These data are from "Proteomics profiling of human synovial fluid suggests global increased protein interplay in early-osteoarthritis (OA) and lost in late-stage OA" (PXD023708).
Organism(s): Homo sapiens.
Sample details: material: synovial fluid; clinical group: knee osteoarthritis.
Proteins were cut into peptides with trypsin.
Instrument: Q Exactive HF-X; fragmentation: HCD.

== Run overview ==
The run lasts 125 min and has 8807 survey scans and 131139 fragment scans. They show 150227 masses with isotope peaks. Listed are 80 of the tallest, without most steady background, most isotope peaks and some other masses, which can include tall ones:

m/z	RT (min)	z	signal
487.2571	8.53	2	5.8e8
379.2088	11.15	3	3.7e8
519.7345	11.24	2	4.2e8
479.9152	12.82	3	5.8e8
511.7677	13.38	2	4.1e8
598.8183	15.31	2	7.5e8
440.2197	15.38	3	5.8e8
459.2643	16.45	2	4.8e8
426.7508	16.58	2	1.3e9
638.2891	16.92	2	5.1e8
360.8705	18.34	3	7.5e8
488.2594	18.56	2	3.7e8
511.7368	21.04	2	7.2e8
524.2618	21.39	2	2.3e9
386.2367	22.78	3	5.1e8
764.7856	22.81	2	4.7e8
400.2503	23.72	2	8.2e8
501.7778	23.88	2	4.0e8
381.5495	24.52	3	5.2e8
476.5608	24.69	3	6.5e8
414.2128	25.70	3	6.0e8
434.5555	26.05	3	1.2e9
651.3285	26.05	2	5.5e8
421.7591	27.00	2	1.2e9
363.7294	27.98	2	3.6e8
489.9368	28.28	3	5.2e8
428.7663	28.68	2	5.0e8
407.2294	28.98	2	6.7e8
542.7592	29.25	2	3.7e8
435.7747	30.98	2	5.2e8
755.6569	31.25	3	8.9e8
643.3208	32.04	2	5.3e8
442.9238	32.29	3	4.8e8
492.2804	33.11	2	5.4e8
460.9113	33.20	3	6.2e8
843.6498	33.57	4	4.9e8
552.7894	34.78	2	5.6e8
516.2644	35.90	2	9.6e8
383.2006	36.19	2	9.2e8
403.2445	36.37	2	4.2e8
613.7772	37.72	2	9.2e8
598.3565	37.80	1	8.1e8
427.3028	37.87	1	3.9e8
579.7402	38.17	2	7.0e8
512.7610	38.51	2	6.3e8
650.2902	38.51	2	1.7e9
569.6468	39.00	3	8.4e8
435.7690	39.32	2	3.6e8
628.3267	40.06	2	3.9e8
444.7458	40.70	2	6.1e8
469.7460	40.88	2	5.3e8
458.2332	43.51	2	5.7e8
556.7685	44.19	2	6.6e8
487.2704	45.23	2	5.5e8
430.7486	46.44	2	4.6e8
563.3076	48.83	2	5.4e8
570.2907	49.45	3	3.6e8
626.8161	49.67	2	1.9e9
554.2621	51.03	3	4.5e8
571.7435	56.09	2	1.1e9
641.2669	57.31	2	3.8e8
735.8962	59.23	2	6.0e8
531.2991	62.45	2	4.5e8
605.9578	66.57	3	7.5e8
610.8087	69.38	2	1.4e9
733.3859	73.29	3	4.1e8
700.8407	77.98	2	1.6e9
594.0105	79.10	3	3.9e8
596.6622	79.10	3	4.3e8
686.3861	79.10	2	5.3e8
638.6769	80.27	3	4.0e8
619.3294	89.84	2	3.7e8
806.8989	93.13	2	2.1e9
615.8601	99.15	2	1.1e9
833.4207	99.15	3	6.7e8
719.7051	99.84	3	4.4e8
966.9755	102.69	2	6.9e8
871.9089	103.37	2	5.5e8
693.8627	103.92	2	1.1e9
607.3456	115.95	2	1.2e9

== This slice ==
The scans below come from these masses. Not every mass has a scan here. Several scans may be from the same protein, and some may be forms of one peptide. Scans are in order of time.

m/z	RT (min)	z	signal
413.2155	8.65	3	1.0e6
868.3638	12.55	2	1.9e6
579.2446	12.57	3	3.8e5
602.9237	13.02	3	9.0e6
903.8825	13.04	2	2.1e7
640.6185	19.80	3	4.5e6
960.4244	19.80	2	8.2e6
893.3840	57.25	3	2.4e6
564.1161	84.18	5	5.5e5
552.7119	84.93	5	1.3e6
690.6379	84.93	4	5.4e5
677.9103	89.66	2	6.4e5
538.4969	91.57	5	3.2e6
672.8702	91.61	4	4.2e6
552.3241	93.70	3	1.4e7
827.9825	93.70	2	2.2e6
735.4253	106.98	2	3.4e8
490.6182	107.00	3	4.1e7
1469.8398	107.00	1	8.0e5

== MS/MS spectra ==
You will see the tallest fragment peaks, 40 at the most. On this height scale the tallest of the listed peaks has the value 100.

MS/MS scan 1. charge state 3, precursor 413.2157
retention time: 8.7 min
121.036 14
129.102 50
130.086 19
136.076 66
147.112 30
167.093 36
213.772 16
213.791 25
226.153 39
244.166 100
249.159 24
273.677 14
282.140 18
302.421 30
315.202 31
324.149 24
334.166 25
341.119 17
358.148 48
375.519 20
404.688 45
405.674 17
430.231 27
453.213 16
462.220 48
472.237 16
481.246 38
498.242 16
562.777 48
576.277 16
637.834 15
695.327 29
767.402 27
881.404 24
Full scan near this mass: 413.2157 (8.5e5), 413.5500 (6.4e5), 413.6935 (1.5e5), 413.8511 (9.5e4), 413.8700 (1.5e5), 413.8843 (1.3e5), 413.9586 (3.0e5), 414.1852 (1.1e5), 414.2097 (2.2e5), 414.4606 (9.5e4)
Fragment matches: 147.112 [y1 +K], 244.166 [y2 +P], 315.202 [y3 +A], 430.231 [y4 +D], 767.402 [y7 +SHI], 481.246 [y8++ +H(cam)], 562.777 [y9++ +Y], 375.519 [y9+++], 695.327 [b5], 462.220 [b7++ +ID], 129.102 [y1-H2O], 130.086 [y1-NH3], 226.153 [y2-H2O], 472.237 [y8-H2O++], 453.213 [b7-H2O++], 249.159 [a2], 358.148 [internal-YH(cam)], 136.076 [Imm-Y]
Candidate sequences:
#1 IYH(cam)SHIDAPK (70%)
Protein: Ceruloplasmin (CP, P00450), if the peptide is right

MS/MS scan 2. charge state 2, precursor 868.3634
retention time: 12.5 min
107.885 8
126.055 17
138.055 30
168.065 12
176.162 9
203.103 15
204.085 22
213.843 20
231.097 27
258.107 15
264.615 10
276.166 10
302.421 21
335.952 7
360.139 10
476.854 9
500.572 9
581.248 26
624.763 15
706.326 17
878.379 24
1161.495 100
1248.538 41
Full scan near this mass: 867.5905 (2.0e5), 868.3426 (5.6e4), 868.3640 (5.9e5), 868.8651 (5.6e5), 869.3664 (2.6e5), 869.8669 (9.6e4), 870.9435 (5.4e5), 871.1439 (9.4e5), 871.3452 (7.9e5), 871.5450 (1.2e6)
Fragment matches: 276.166 [y2 +TR], 706.326 [y6], 878.379 [y8 +GD], 1161.495 [y11 +PGE], 581.248 [y11++], 1248.538 [y12 +S], 624.763 [y12++], 231.097 [b2 +TE], 360.139 [b3 +E], 203.103 [a2], 258.107 [internal-EQ]
Candidate sequences:
#1 TEEQSPGEGDGNC(cam)VTR (90%)
Protein: Ceruloplasmin (CP, P00450)

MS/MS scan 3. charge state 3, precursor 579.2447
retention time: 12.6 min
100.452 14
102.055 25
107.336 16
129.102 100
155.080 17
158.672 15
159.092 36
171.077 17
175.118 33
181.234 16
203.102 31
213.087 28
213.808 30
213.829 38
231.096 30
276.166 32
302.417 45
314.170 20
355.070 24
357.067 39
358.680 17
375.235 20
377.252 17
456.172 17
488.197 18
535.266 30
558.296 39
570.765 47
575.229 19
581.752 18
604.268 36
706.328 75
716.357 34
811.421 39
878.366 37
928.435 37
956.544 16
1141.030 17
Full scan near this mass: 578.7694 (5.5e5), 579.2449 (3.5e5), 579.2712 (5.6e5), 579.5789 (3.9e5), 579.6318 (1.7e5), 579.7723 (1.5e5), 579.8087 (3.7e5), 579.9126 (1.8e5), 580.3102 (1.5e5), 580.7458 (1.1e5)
The same neutral mass as scan 2, at another charge and at about the same time. Shared peaks include that scan's b2, y2 and y6.
Fragment matches: 175.118 [y1 +R], 276.166 [y2 +T], 375.235 [y3 +V], 535.266 [y4 +C(cam)], 706.328 [y6 +GN], 231.096 [b2 +TE], 488.197 [b4 +EQ], 575.229 [b5 +S], 213.087 [b2-H2O], 203.102 [a2], 456.172 [internal-PGEGD], 102.055 [Imm-E]
Candidate sequences:
#1 TEEQSPGEGDGNC(cam)VTR (99%)
Protein: Ceruloplasmin (CP, P00450)

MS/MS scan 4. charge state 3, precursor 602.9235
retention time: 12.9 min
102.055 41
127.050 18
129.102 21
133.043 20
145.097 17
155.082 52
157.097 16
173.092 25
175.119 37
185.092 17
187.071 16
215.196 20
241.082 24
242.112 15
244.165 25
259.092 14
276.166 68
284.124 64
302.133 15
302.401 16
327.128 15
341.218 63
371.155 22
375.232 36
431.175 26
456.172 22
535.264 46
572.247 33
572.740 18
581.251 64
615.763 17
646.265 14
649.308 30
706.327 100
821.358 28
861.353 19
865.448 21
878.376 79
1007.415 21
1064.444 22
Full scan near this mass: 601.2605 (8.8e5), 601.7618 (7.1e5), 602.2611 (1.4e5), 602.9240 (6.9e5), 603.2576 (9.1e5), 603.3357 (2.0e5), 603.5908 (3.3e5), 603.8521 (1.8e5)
Compared with scan 3, the neutral mass is about 71.04 Da heavier. Recurring here: that scan's y1, y2, y3, y4 and y6. Shifted by that mass: that scan's b2 to 302.133 (b3 here), b5 to 646.265 (b6 here).
Fragment matches: 175.119 [y1 +R], 276.166 [y2 +T], 375.232 [y3 +V], 535.264 [y4 +C(cam)], 649.308 [y5 +N], 706.327 [y6 +G], 821.358 [y7 +D], 878.376 [y8 +G], 1007.415 [y9 +E], 1064.444 [y10 +G], 581.251 [y11++ +P], 173.092 [b2 +AT], 302.133 [b3 +E], 431.175 [b4 +E], 646.265 [b6 +QS], 861.353 [y8-NH3], 572.247 [y11-H2O++], 572.740 [y11-NH3++], 615.763 [y12-H2O++], 155.082 [b2-H2O], 284.124 [b3-H2O], 145.097 [a2], 157.097 [internal-SP-CO], 185.092 [internal-SP], 187.071 [internal-GE], 241.082 [internal-EE-H2O], 242.112 [internal-SPG], 259.092 [internal-EE], 371.155 [internal-SPGE], 456.172 [internal-PGEGD], 102.055 [Imm-E], 133.043 [Imm-C(cam)]
Candidate sequences:
#1 ATEEQSPGEGDGNC(cam)VTR (99%)
Protein: Ceruloplasmin (CP, P00450)

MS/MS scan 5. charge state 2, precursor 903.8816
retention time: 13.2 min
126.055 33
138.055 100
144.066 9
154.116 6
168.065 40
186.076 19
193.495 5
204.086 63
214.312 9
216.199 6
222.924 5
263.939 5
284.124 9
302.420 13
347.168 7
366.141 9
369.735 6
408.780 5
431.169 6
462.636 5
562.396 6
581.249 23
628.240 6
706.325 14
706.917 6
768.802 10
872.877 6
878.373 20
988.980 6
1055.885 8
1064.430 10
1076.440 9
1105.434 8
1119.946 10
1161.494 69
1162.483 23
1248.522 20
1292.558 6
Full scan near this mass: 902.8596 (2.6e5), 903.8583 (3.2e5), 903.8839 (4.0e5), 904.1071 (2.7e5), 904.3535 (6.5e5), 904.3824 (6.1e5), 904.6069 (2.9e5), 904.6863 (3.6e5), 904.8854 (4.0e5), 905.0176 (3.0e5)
Same neutral mass as scan 4, at another charge and at about the same time. The peaks in common include that scan's b4, y6, y8, y10 and y11++.
Fragment matches: 706.325 [y6], 878.373 [y8 +GD], 1064.430 [y10 +GE], 1161.494 [y11 +P], 581.249 [y11++], 1248.522 [y12 +S], 431.169 [b4], 284.124 [b3-H2O]
Candidate sequences:
#1 ATEEQSPGEGDGNC(cam)VTR (90%)
Protein: Ceruloplasmin (CP, P00450)

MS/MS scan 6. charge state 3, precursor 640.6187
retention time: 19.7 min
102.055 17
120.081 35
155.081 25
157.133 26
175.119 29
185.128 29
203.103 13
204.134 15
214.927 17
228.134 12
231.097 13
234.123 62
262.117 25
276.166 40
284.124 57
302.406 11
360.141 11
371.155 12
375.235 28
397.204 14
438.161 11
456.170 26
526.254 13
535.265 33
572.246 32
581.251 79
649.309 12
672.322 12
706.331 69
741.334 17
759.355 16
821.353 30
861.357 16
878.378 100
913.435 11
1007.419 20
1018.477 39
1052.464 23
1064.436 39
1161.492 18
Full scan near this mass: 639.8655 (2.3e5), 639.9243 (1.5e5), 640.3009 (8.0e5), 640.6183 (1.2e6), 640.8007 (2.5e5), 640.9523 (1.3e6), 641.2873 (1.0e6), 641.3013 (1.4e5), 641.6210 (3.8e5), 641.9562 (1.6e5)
Against scan 4, this peptide measures about 113.09 Da heavier. The peaks in common include scan 4's y4, y5, y6, y7, y8, y9, y10 and y11++. Shifted by that mass: that scan's b6 to 759.355 (b7 here).
Fragment matches: 175.119 [y1 +R], 276.166 [y2 +T], 375.235 [y3 +V], 535.265 [y4 +C(cam)], 649.309 [y5 +N], 706.331 [y6 +G], 821.353 [y7 +D], 878.378 [y8 +G], 1007.419 [y9 +E], 1064.436 [y10 +G], 1161.492 [y11 +P], 581.251 [y11++], 185.128 [b2 +LA], 672.322 [b6], 759.355 [b7 +S], 861.357 [y8-NH3], 572.246 [y11-H2O++], 397.204 [b4-H2O], 526.254 [b5-H2O], 741.334 [b7-H2O], 157.133 [a2], 155.081 [internal-PG], 203.103 [internal-TE-CO], 231.097 [internal-TE], 284.124 [internal-PGE], 360.141 [internal-TEE], 371.155 [internal-SPGE], 456.170 [internal-PGEGD], 102.055 [Imm-E]
Candidate sequences:
#1 LATEEQSPGEGDGNC(cam)VTR (99%)
Protein: Ceruloplasmin (CP, P00450)

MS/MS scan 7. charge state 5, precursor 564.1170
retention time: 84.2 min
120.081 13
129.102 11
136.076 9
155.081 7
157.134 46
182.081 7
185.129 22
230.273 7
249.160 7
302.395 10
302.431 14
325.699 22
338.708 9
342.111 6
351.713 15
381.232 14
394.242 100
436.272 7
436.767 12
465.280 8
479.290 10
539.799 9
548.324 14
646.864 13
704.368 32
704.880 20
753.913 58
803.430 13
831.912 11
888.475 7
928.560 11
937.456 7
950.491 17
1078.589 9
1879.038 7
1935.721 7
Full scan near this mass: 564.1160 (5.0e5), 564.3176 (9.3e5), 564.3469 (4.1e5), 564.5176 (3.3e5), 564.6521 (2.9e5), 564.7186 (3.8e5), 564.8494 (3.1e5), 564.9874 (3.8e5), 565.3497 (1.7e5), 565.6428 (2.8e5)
Fragment matches: 548.324 [y4], 436.272 [y7++ +PLI], 928.560 [y8 +G], 937.456 [b8], 831.912 [b15++], 888.475 [b16++ +L], 1078.589 [b20++], 129.102 [y1-H2O], 249.160 [a2], 136.076 [Imm-Y]
Candidate sequences:
#1 IYHSHIDAPK(cam)DIASGLIGPLIIC(cam)KK (30%)
Protein: Ceruloplasmin (CP, P00450), if the peptide is right

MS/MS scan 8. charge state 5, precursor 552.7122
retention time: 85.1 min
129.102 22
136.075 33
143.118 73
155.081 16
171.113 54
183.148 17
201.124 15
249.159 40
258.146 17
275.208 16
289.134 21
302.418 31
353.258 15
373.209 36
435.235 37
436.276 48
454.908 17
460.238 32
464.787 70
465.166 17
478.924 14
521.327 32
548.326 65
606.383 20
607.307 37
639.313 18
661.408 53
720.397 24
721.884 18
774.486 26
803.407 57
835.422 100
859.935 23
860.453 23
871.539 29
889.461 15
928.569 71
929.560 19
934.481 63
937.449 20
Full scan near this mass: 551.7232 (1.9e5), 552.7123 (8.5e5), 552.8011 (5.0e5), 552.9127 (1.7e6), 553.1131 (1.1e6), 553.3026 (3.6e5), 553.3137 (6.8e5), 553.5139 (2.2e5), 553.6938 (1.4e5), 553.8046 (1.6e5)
Fragment matches: 275.208 [y2 +KK], 435.235 [y3 +C(cam)], 548.326 [y4 +I], 661.408 [y5 +I], 774.486 [y6 +L], 871.539 [y7 +P], 436.276 [y7++], 928.569 [y8 +G], 464.787 [y8++], 521.327 [y9++ +I], 606.383 [y11++ +GL], 937.449 [b8], 639.313 [b11++ +PKD], 803.407 [b15++], 859.935 [b16++ +L], 129.102 [y1-H2O], 249.159 [a2], 143.118 [internal-GL-CO], 155.081 [internal-GP], 171.113 [internal-GL], 258.146 [internal-SGL], 289.134 [internal-C(cam)K], 136.075 [Imm-Y]
Candidate sequences:
#1 IYHSHIDAPKDIASGLIGPLIIC(cam)KK (99%)
Protein: Ceruloplasmin (CP, P00450)

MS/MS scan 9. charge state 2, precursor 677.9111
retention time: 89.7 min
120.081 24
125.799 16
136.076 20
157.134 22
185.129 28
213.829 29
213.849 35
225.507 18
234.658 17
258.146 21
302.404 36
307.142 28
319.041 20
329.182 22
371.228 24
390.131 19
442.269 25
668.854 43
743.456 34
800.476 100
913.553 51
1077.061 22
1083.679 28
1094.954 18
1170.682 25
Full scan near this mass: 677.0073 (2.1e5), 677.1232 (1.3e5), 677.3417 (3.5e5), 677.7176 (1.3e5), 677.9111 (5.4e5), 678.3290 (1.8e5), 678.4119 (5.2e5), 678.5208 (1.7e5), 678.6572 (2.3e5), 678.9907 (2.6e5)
Fragment matches: 307.142 [y2 +C(cam)K], 743.456 [y6], 800.476 [y7 +G], 913.553 [y8 +I], 1083.679 [y10 +GL], 1170.682 [y11 +S], 185.129 [b2 +IA], 329.182 [b4 +SG], 442.269 [b5 +L], 157.134 [a2], 258.146 [internal-SGL], 371.228 [internal-SGLI]
Candidate sequences:
#1 IASGLIGPLIIC(cam)K (99%)
Protein: Ceruloplasmin (CP, P00450)

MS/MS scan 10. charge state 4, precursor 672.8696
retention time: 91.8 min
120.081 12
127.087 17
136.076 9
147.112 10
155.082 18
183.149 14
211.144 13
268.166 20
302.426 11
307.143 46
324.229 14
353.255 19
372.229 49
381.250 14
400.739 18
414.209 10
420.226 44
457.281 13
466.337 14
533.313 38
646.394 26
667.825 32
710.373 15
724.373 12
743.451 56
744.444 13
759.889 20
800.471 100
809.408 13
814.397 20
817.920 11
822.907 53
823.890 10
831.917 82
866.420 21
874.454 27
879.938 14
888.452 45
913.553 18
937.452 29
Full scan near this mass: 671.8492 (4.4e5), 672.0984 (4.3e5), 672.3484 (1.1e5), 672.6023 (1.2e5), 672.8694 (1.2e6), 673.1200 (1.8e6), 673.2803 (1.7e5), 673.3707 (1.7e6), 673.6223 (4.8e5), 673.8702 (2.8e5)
Compared with scan 8, the neutral mass is about 71.08 Da lighter. Recurring here: scan 8's b8. Shifted by that mass, divided by the ion's charge: that scan's y7 to 800.471, y7++ to 400.739.
Fragment matches: 147.112 [y1 +K], 307.143 [y2 +C(cam)], 420.226 [y3 +I], 533.313 [y4 +I], 646.394 [y5 +L], 743.451 [y6 +P], 372.229 [y6++], 800.471 [y7 +G], 400.739 [y7++], 913.553 [y8 +I], 457.281 [y8++], 414.209 [b3 +IYH], 866.420 [b7], 937.452 [b8 +A], 667.825 [b11++ +PK(cam)D], 724.373 [b12++ +I], 759.889 [b13++ +A], 831.917 [b15++ +SG], 888.452 [b16++ +L], 822.907 [b15-H2O++], 879.938 [b16-NH3++], 127.087 [internal-GP-CO], 155.082 [internal-GP], 183.149 [internal-PL-CO], 211.144 [internal-PL], 268.166 [internal-IGP], 324.229 [internal-PLI], 381.250 [internal-LIGP], 136.076 [Imm-Y]
Candidate sequences:
#1 IYHSHIDAPK(cam)DIASGLIGPLIIC(cam)K (65%)
#2 IYHSHIDAPKD(cam)IASGLIGPLIIC(cam)K (5%)
Localization is not certain.
Protein: Ceruloplasmin (CP, P00450), if the peptide is right

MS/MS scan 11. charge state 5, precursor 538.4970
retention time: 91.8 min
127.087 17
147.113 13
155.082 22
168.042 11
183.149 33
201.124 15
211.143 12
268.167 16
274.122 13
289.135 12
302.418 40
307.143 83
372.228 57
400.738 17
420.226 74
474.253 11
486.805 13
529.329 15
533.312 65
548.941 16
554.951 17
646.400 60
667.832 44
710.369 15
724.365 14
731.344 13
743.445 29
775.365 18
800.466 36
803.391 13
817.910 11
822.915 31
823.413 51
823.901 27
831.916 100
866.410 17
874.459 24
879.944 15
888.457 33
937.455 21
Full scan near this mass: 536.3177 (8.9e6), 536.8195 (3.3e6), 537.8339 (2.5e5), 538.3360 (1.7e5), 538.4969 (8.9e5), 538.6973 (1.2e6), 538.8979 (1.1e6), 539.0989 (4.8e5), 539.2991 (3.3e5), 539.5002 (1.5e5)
Compared with scan 8, the neutral mass is about 71.08 Da lighter. The peaks in common include that scan's b8. Moved by the same mass, divided by the ion's charge: scan 8's y7 to 800.466, y7++ to 400.738.
Fragment matches: 147.113 [y1 +K], 307.143 [y2 +C(cam)], 420.226 [y3 +I], 533.312 [y4 +I], 646.400 [y5 +L], 743.445 [y6 +P], 372.228 [y6++], 800.466 [y7 +G], 400.738 [y7++], 866.410 [b7], 937.455 [b8 +A], 667.832 [b11++ +PK(cam)D], 724.365 [b12++ +I], 803.391 [b14++ +AS], 831.916 [b15++ +G], 554.951 [b15+++], 888.457 [b16++ +L], 289.135 [y2-H2O], 822.915 [b15-H2O++], 823.413 [b15-NH3++], 879.944 [b16-NH3++], 127.087 [internal-GP-CO], 155.082 [internal-GP], 183.149 [internal-PL-CO], 211.143 [internal-PL], 268.167 [internal-IGP], 274.122 [internal-IC(cam)]
Candidate sequences:
#1 IYHSHIDAPK(cam)DIASGLIGPLIIC(cam)K (65%)
#2 IYHSHIDAPKD(cam)IASGLIGPLIIC(cam)K (5%)
Localization is not certain.
Protein: Ceruloplasmin (CP, P00450), if the peptide is right

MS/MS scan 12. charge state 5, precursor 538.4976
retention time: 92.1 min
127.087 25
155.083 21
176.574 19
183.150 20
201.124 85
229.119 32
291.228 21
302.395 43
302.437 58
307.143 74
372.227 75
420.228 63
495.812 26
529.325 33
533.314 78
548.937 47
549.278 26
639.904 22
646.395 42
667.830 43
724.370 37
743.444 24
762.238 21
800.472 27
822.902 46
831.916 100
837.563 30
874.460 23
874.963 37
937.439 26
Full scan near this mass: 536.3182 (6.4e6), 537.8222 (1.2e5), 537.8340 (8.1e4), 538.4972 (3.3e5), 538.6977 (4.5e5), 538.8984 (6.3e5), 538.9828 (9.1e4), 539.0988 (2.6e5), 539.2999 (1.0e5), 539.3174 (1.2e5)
Fragment matches: no ion series assigned
Candidate sequences: no reliable match

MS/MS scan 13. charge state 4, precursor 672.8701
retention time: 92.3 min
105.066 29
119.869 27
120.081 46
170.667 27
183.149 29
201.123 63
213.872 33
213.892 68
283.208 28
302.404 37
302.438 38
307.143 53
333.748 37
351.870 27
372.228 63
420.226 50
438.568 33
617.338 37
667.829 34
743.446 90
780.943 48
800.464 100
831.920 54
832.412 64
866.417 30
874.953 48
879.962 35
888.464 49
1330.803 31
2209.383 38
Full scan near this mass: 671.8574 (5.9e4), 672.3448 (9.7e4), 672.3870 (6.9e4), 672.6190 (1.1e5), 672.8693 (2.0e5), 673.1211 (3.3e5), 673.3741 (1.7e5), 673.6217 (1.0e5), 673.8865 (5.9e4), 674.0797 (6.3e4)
Fragment matches: 307.143 [y2 +C(cam)K], 420.226 [y3 +I], 743.446 [y6 +PLI], 372.228 [y6++], 800.464 [y7 +G], 866.417 [b7], 667.829 [b11++], 831.920 [b15++], 888.464 [b16++ +L]
Candidate sequences:
#1 IYHSHIDAPK(cam)DIASGLIGPLIIC(cam)K (30%)
Protein: Ceruloplasmin (CP, P00450), if the peptide is right

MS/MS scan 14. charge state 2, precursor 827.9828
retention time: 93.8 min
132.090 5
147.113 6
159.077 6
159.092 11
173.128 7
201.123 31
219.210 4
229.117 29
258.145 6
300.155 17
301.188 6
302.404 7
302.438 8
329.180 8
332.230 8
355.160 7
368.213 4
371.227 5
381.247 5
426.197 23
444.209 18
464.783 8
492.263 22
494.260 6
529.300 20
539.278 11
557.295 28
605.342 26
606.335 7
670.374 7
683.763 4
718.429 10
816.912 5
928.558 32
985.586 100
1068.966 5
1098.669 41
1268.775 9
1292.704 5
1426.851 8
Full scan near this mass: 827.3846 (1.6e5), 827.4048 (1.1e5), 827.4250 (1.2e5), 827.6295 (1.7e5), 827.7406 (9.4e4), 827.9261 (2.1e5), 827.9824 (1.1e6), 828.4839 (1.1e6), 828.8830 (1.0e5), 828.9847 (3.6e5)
Fragment matches: 147.113 [y1 +K], 332.230 [y2 +K(cam)], 492.263 [y3 +C(cam)], 605.342 [y4 +I], 718.429 [y5 +I], 928.558 [y7 +PL], 464.783 [y7++], 985.586 [y8 +G], 1098.669 [y9 +I], 1268.775 [y11 +GL], 1426.851 [y13 +AS], 229.117 [b2 +DI], 300.155 [b3 +A], 444.209 [b5 +SG], 557.295 [b6 +L], 670.374 [b7 +I], 426.197 [b5-H2O], 539.278 [b6-H2O], 201.123 [a2], 529.300 [a6], 159.077 [internal-AS], 258.145 [internal-SGL], 329.180 [internal-IASG], 371.227 [internal-SGLI], 381.247 [internal-LIGP]
Candidate sequences:
#1 DIASGLIGPLIIC(cam)K(cam)K (90%)
Protein: Ceruloplasmin (CP, P00450)

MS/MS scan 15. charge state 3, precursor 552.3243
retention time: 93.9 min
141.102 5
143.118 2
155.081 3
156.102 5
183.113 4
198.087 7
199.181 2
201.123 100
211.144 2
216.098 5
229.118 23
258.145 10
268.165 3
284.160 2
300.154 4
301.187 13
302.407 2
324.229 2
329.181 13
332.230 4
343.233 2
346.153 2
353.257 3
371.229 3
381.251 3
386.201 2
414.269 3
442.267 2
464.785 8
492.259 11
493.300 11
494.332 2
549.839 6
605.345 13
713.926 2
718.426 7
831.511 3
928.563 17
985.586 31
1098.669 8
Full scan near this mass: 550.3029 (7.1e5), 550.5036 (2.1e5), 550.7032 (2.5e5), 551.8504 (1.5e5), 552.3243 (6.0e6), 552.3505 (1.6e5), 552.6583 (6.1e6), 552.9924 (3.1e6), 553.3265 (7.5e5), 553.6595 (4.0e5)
The same neutral mass as scan 14, at another charge and at about the same time. Recurring here: that scan's y2, y3, y4, y5, y7, y7++, y8 and y9.
Fragment matches: 332.230 [y2 +K(cam)K], 492.259 [y3 +C(cam)], 605.345 [y4 +I], 718.426 [y5 +I], 831.511 [y6 +L], 928.563 [y7 +P], 464.785 [y7++], 985.586 [y8 +G], 493.300 [y8++], 1098.669 [y9 +I], 549.839 [y9++], 713.926 [y13++], 229.118 [b2 +DI], 300.154 [b3 +A], 201.123 [a2], 155.081 [internal-GP], 198.087 [internal-ASG-H2O], 211.144 [internal-PL], 216.098 [internal-ASG], 258.145 [internal-SGL], 268.165 [internal-IGP], 324.229 [internal-PLI], 329.181 [internal-IASG], 346.153 [internal-C(cam)K(cam)], 371.229 [internal-SGLI], 381.251 [internal-LIGP]
Candidate sequences:
#1 DIASGLIGPLIIC(cam)K(cam)K (60%)
#2 DIASGLIGPLIIC(cam)KK(cam) (15%)
Localization is not certain.
Protein: Ceruloplasmin (CP, P00450), if the peptide is right

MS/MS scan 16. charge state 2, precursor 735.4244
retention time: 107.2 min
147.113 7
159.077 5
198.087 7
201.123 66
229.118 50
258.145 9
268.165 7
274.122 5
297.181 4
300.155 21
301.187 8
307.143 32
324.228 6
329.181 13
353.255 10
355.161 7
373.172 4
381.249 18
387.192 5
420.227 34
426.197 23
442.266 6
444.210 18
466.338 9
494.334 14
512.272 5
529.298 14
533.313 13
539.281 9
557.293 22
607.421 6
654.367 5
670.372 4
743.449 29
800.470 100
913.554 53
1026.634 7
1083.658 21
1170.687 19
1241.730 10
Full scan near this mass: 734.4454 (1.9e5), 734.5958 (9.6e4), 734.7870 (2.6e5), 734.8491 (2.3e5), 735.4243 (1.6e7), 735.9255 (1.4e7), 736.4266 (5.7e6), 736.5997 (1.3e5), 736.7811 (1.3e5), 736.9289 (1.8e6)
Compared with scan 9, the neutral mass is about 115.03 Da heavier. The peaks in common include scan 9's y2, y6, y7, y8, y10 and y11. Shifted by that mass: scan 9's b2 to 300.155 (b3 here), b4 to 444.210 (b5 here), b5 to 557.293 (b6 here).
Fragment matches: 147.113 [y1 +K], 307.143 [y2 +C(cam)], 420.227 [y3 +I], 533.313 [y4 +I], 743.449 [y6 +PL], 800.470 [y7 +G], 913.554 [y8 +I], 1026.634 [y9 +L], 1083.658 [y10 +G], 1170.687 [y11 +S], 1241.730 [y12 +A], 229.118 [b2 +DI], 300.155 [b3 +A], 387.192 [b4 +S], 444.210 [b5 +G], 557.293 [b6 +L], 670.372 [b7 +I], 426.197 [b5-H2O], 539.281 [b6-H2O], 201.123 [a2], 529.298 [a6], 159.077 [internal-AS], 258.145 [internal-SGL], 268.165 [internal-IGP], 274.122 [internal-IC(cam)], 324.228 [internal-PLI], 329.181 [internal-IASG], 381.249 [internal-LIGP]
Candidate sequences:
#1 DIASGLIGPLIIC(cam)K (99%)
Protein: Ceruloplasmin (CP, P00450)

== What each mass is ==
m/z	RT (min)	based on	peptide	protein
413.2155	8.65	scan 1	IYH(cam)SHIDAPK (uncertain)	CP, if the peptide is right
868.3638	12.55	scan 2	TEEQSPGEGDGNC(cam)VTR	CP
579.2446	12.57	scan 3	TEEQSPGEGDGNC(cam)VTR	CP
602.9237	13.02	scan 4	ATEEQSPGEGDGNC(cam)VTR	CP
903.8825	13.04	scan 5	ATEEQSPGEGDGNC(cam)VTR	CP
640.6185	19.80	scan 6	LATEEQSPGEGDGNC(cam)VTR	CP
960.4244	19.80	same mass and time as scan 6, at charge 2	LATEEQSPGEGDGNC(cam)VTR	CP
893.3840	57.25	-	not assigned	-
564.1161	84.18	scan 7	IYHSHIDAPK(cam)DIASGLIGPLIIC(cam)KK (only a guess)	CP, if the peptide is right
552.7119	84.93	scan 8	IYHSHIDAPKDIASGLIGPLIIC(cam)KK	CP
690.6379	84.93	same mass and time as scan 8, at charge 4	IYHSHIDAPKDIASGLIGPLIIC(cam)KK	CP
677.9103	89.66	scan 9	IASGLIGPLIIC(cam)K	CP
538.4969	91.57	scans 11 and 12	IYHSHIDAPK(cam)DIASGLIGPLIIC(cam)K (uncertain)	CP, if the peptide is right
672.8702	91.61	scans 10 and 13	IYHSHIDAPK(cam)DIASGLIGPLIIC(cam)K (uncertain)	CP, if the peptide is right
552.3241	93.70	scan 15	DIASGLIGPLIIC(cam)K(cam)K (uncertain)	CP, if the peptide is right
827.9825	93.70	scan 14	DIASGLIGPLIIC(cam)K(cam)K	CP
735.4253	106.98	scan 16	DIASGLIGPLIIC(cam)K	CP
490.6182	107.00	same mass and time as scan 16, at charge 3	DIASGLIGPLIIC(cam)K	CP
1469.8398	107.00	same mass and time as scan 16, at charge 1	DIASGLIGPLIIC(cam)K	CP

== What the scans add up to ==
- Scans 2, 3, 4, 5, 6, 8, 9, 14 and 16: 7 peptides of Ceruloplasmin (CP, P00450). These scans cover residues 160-202 of its 1065 residues. Scans 1, 7, 10, 11, 13 and 15 may belong here too.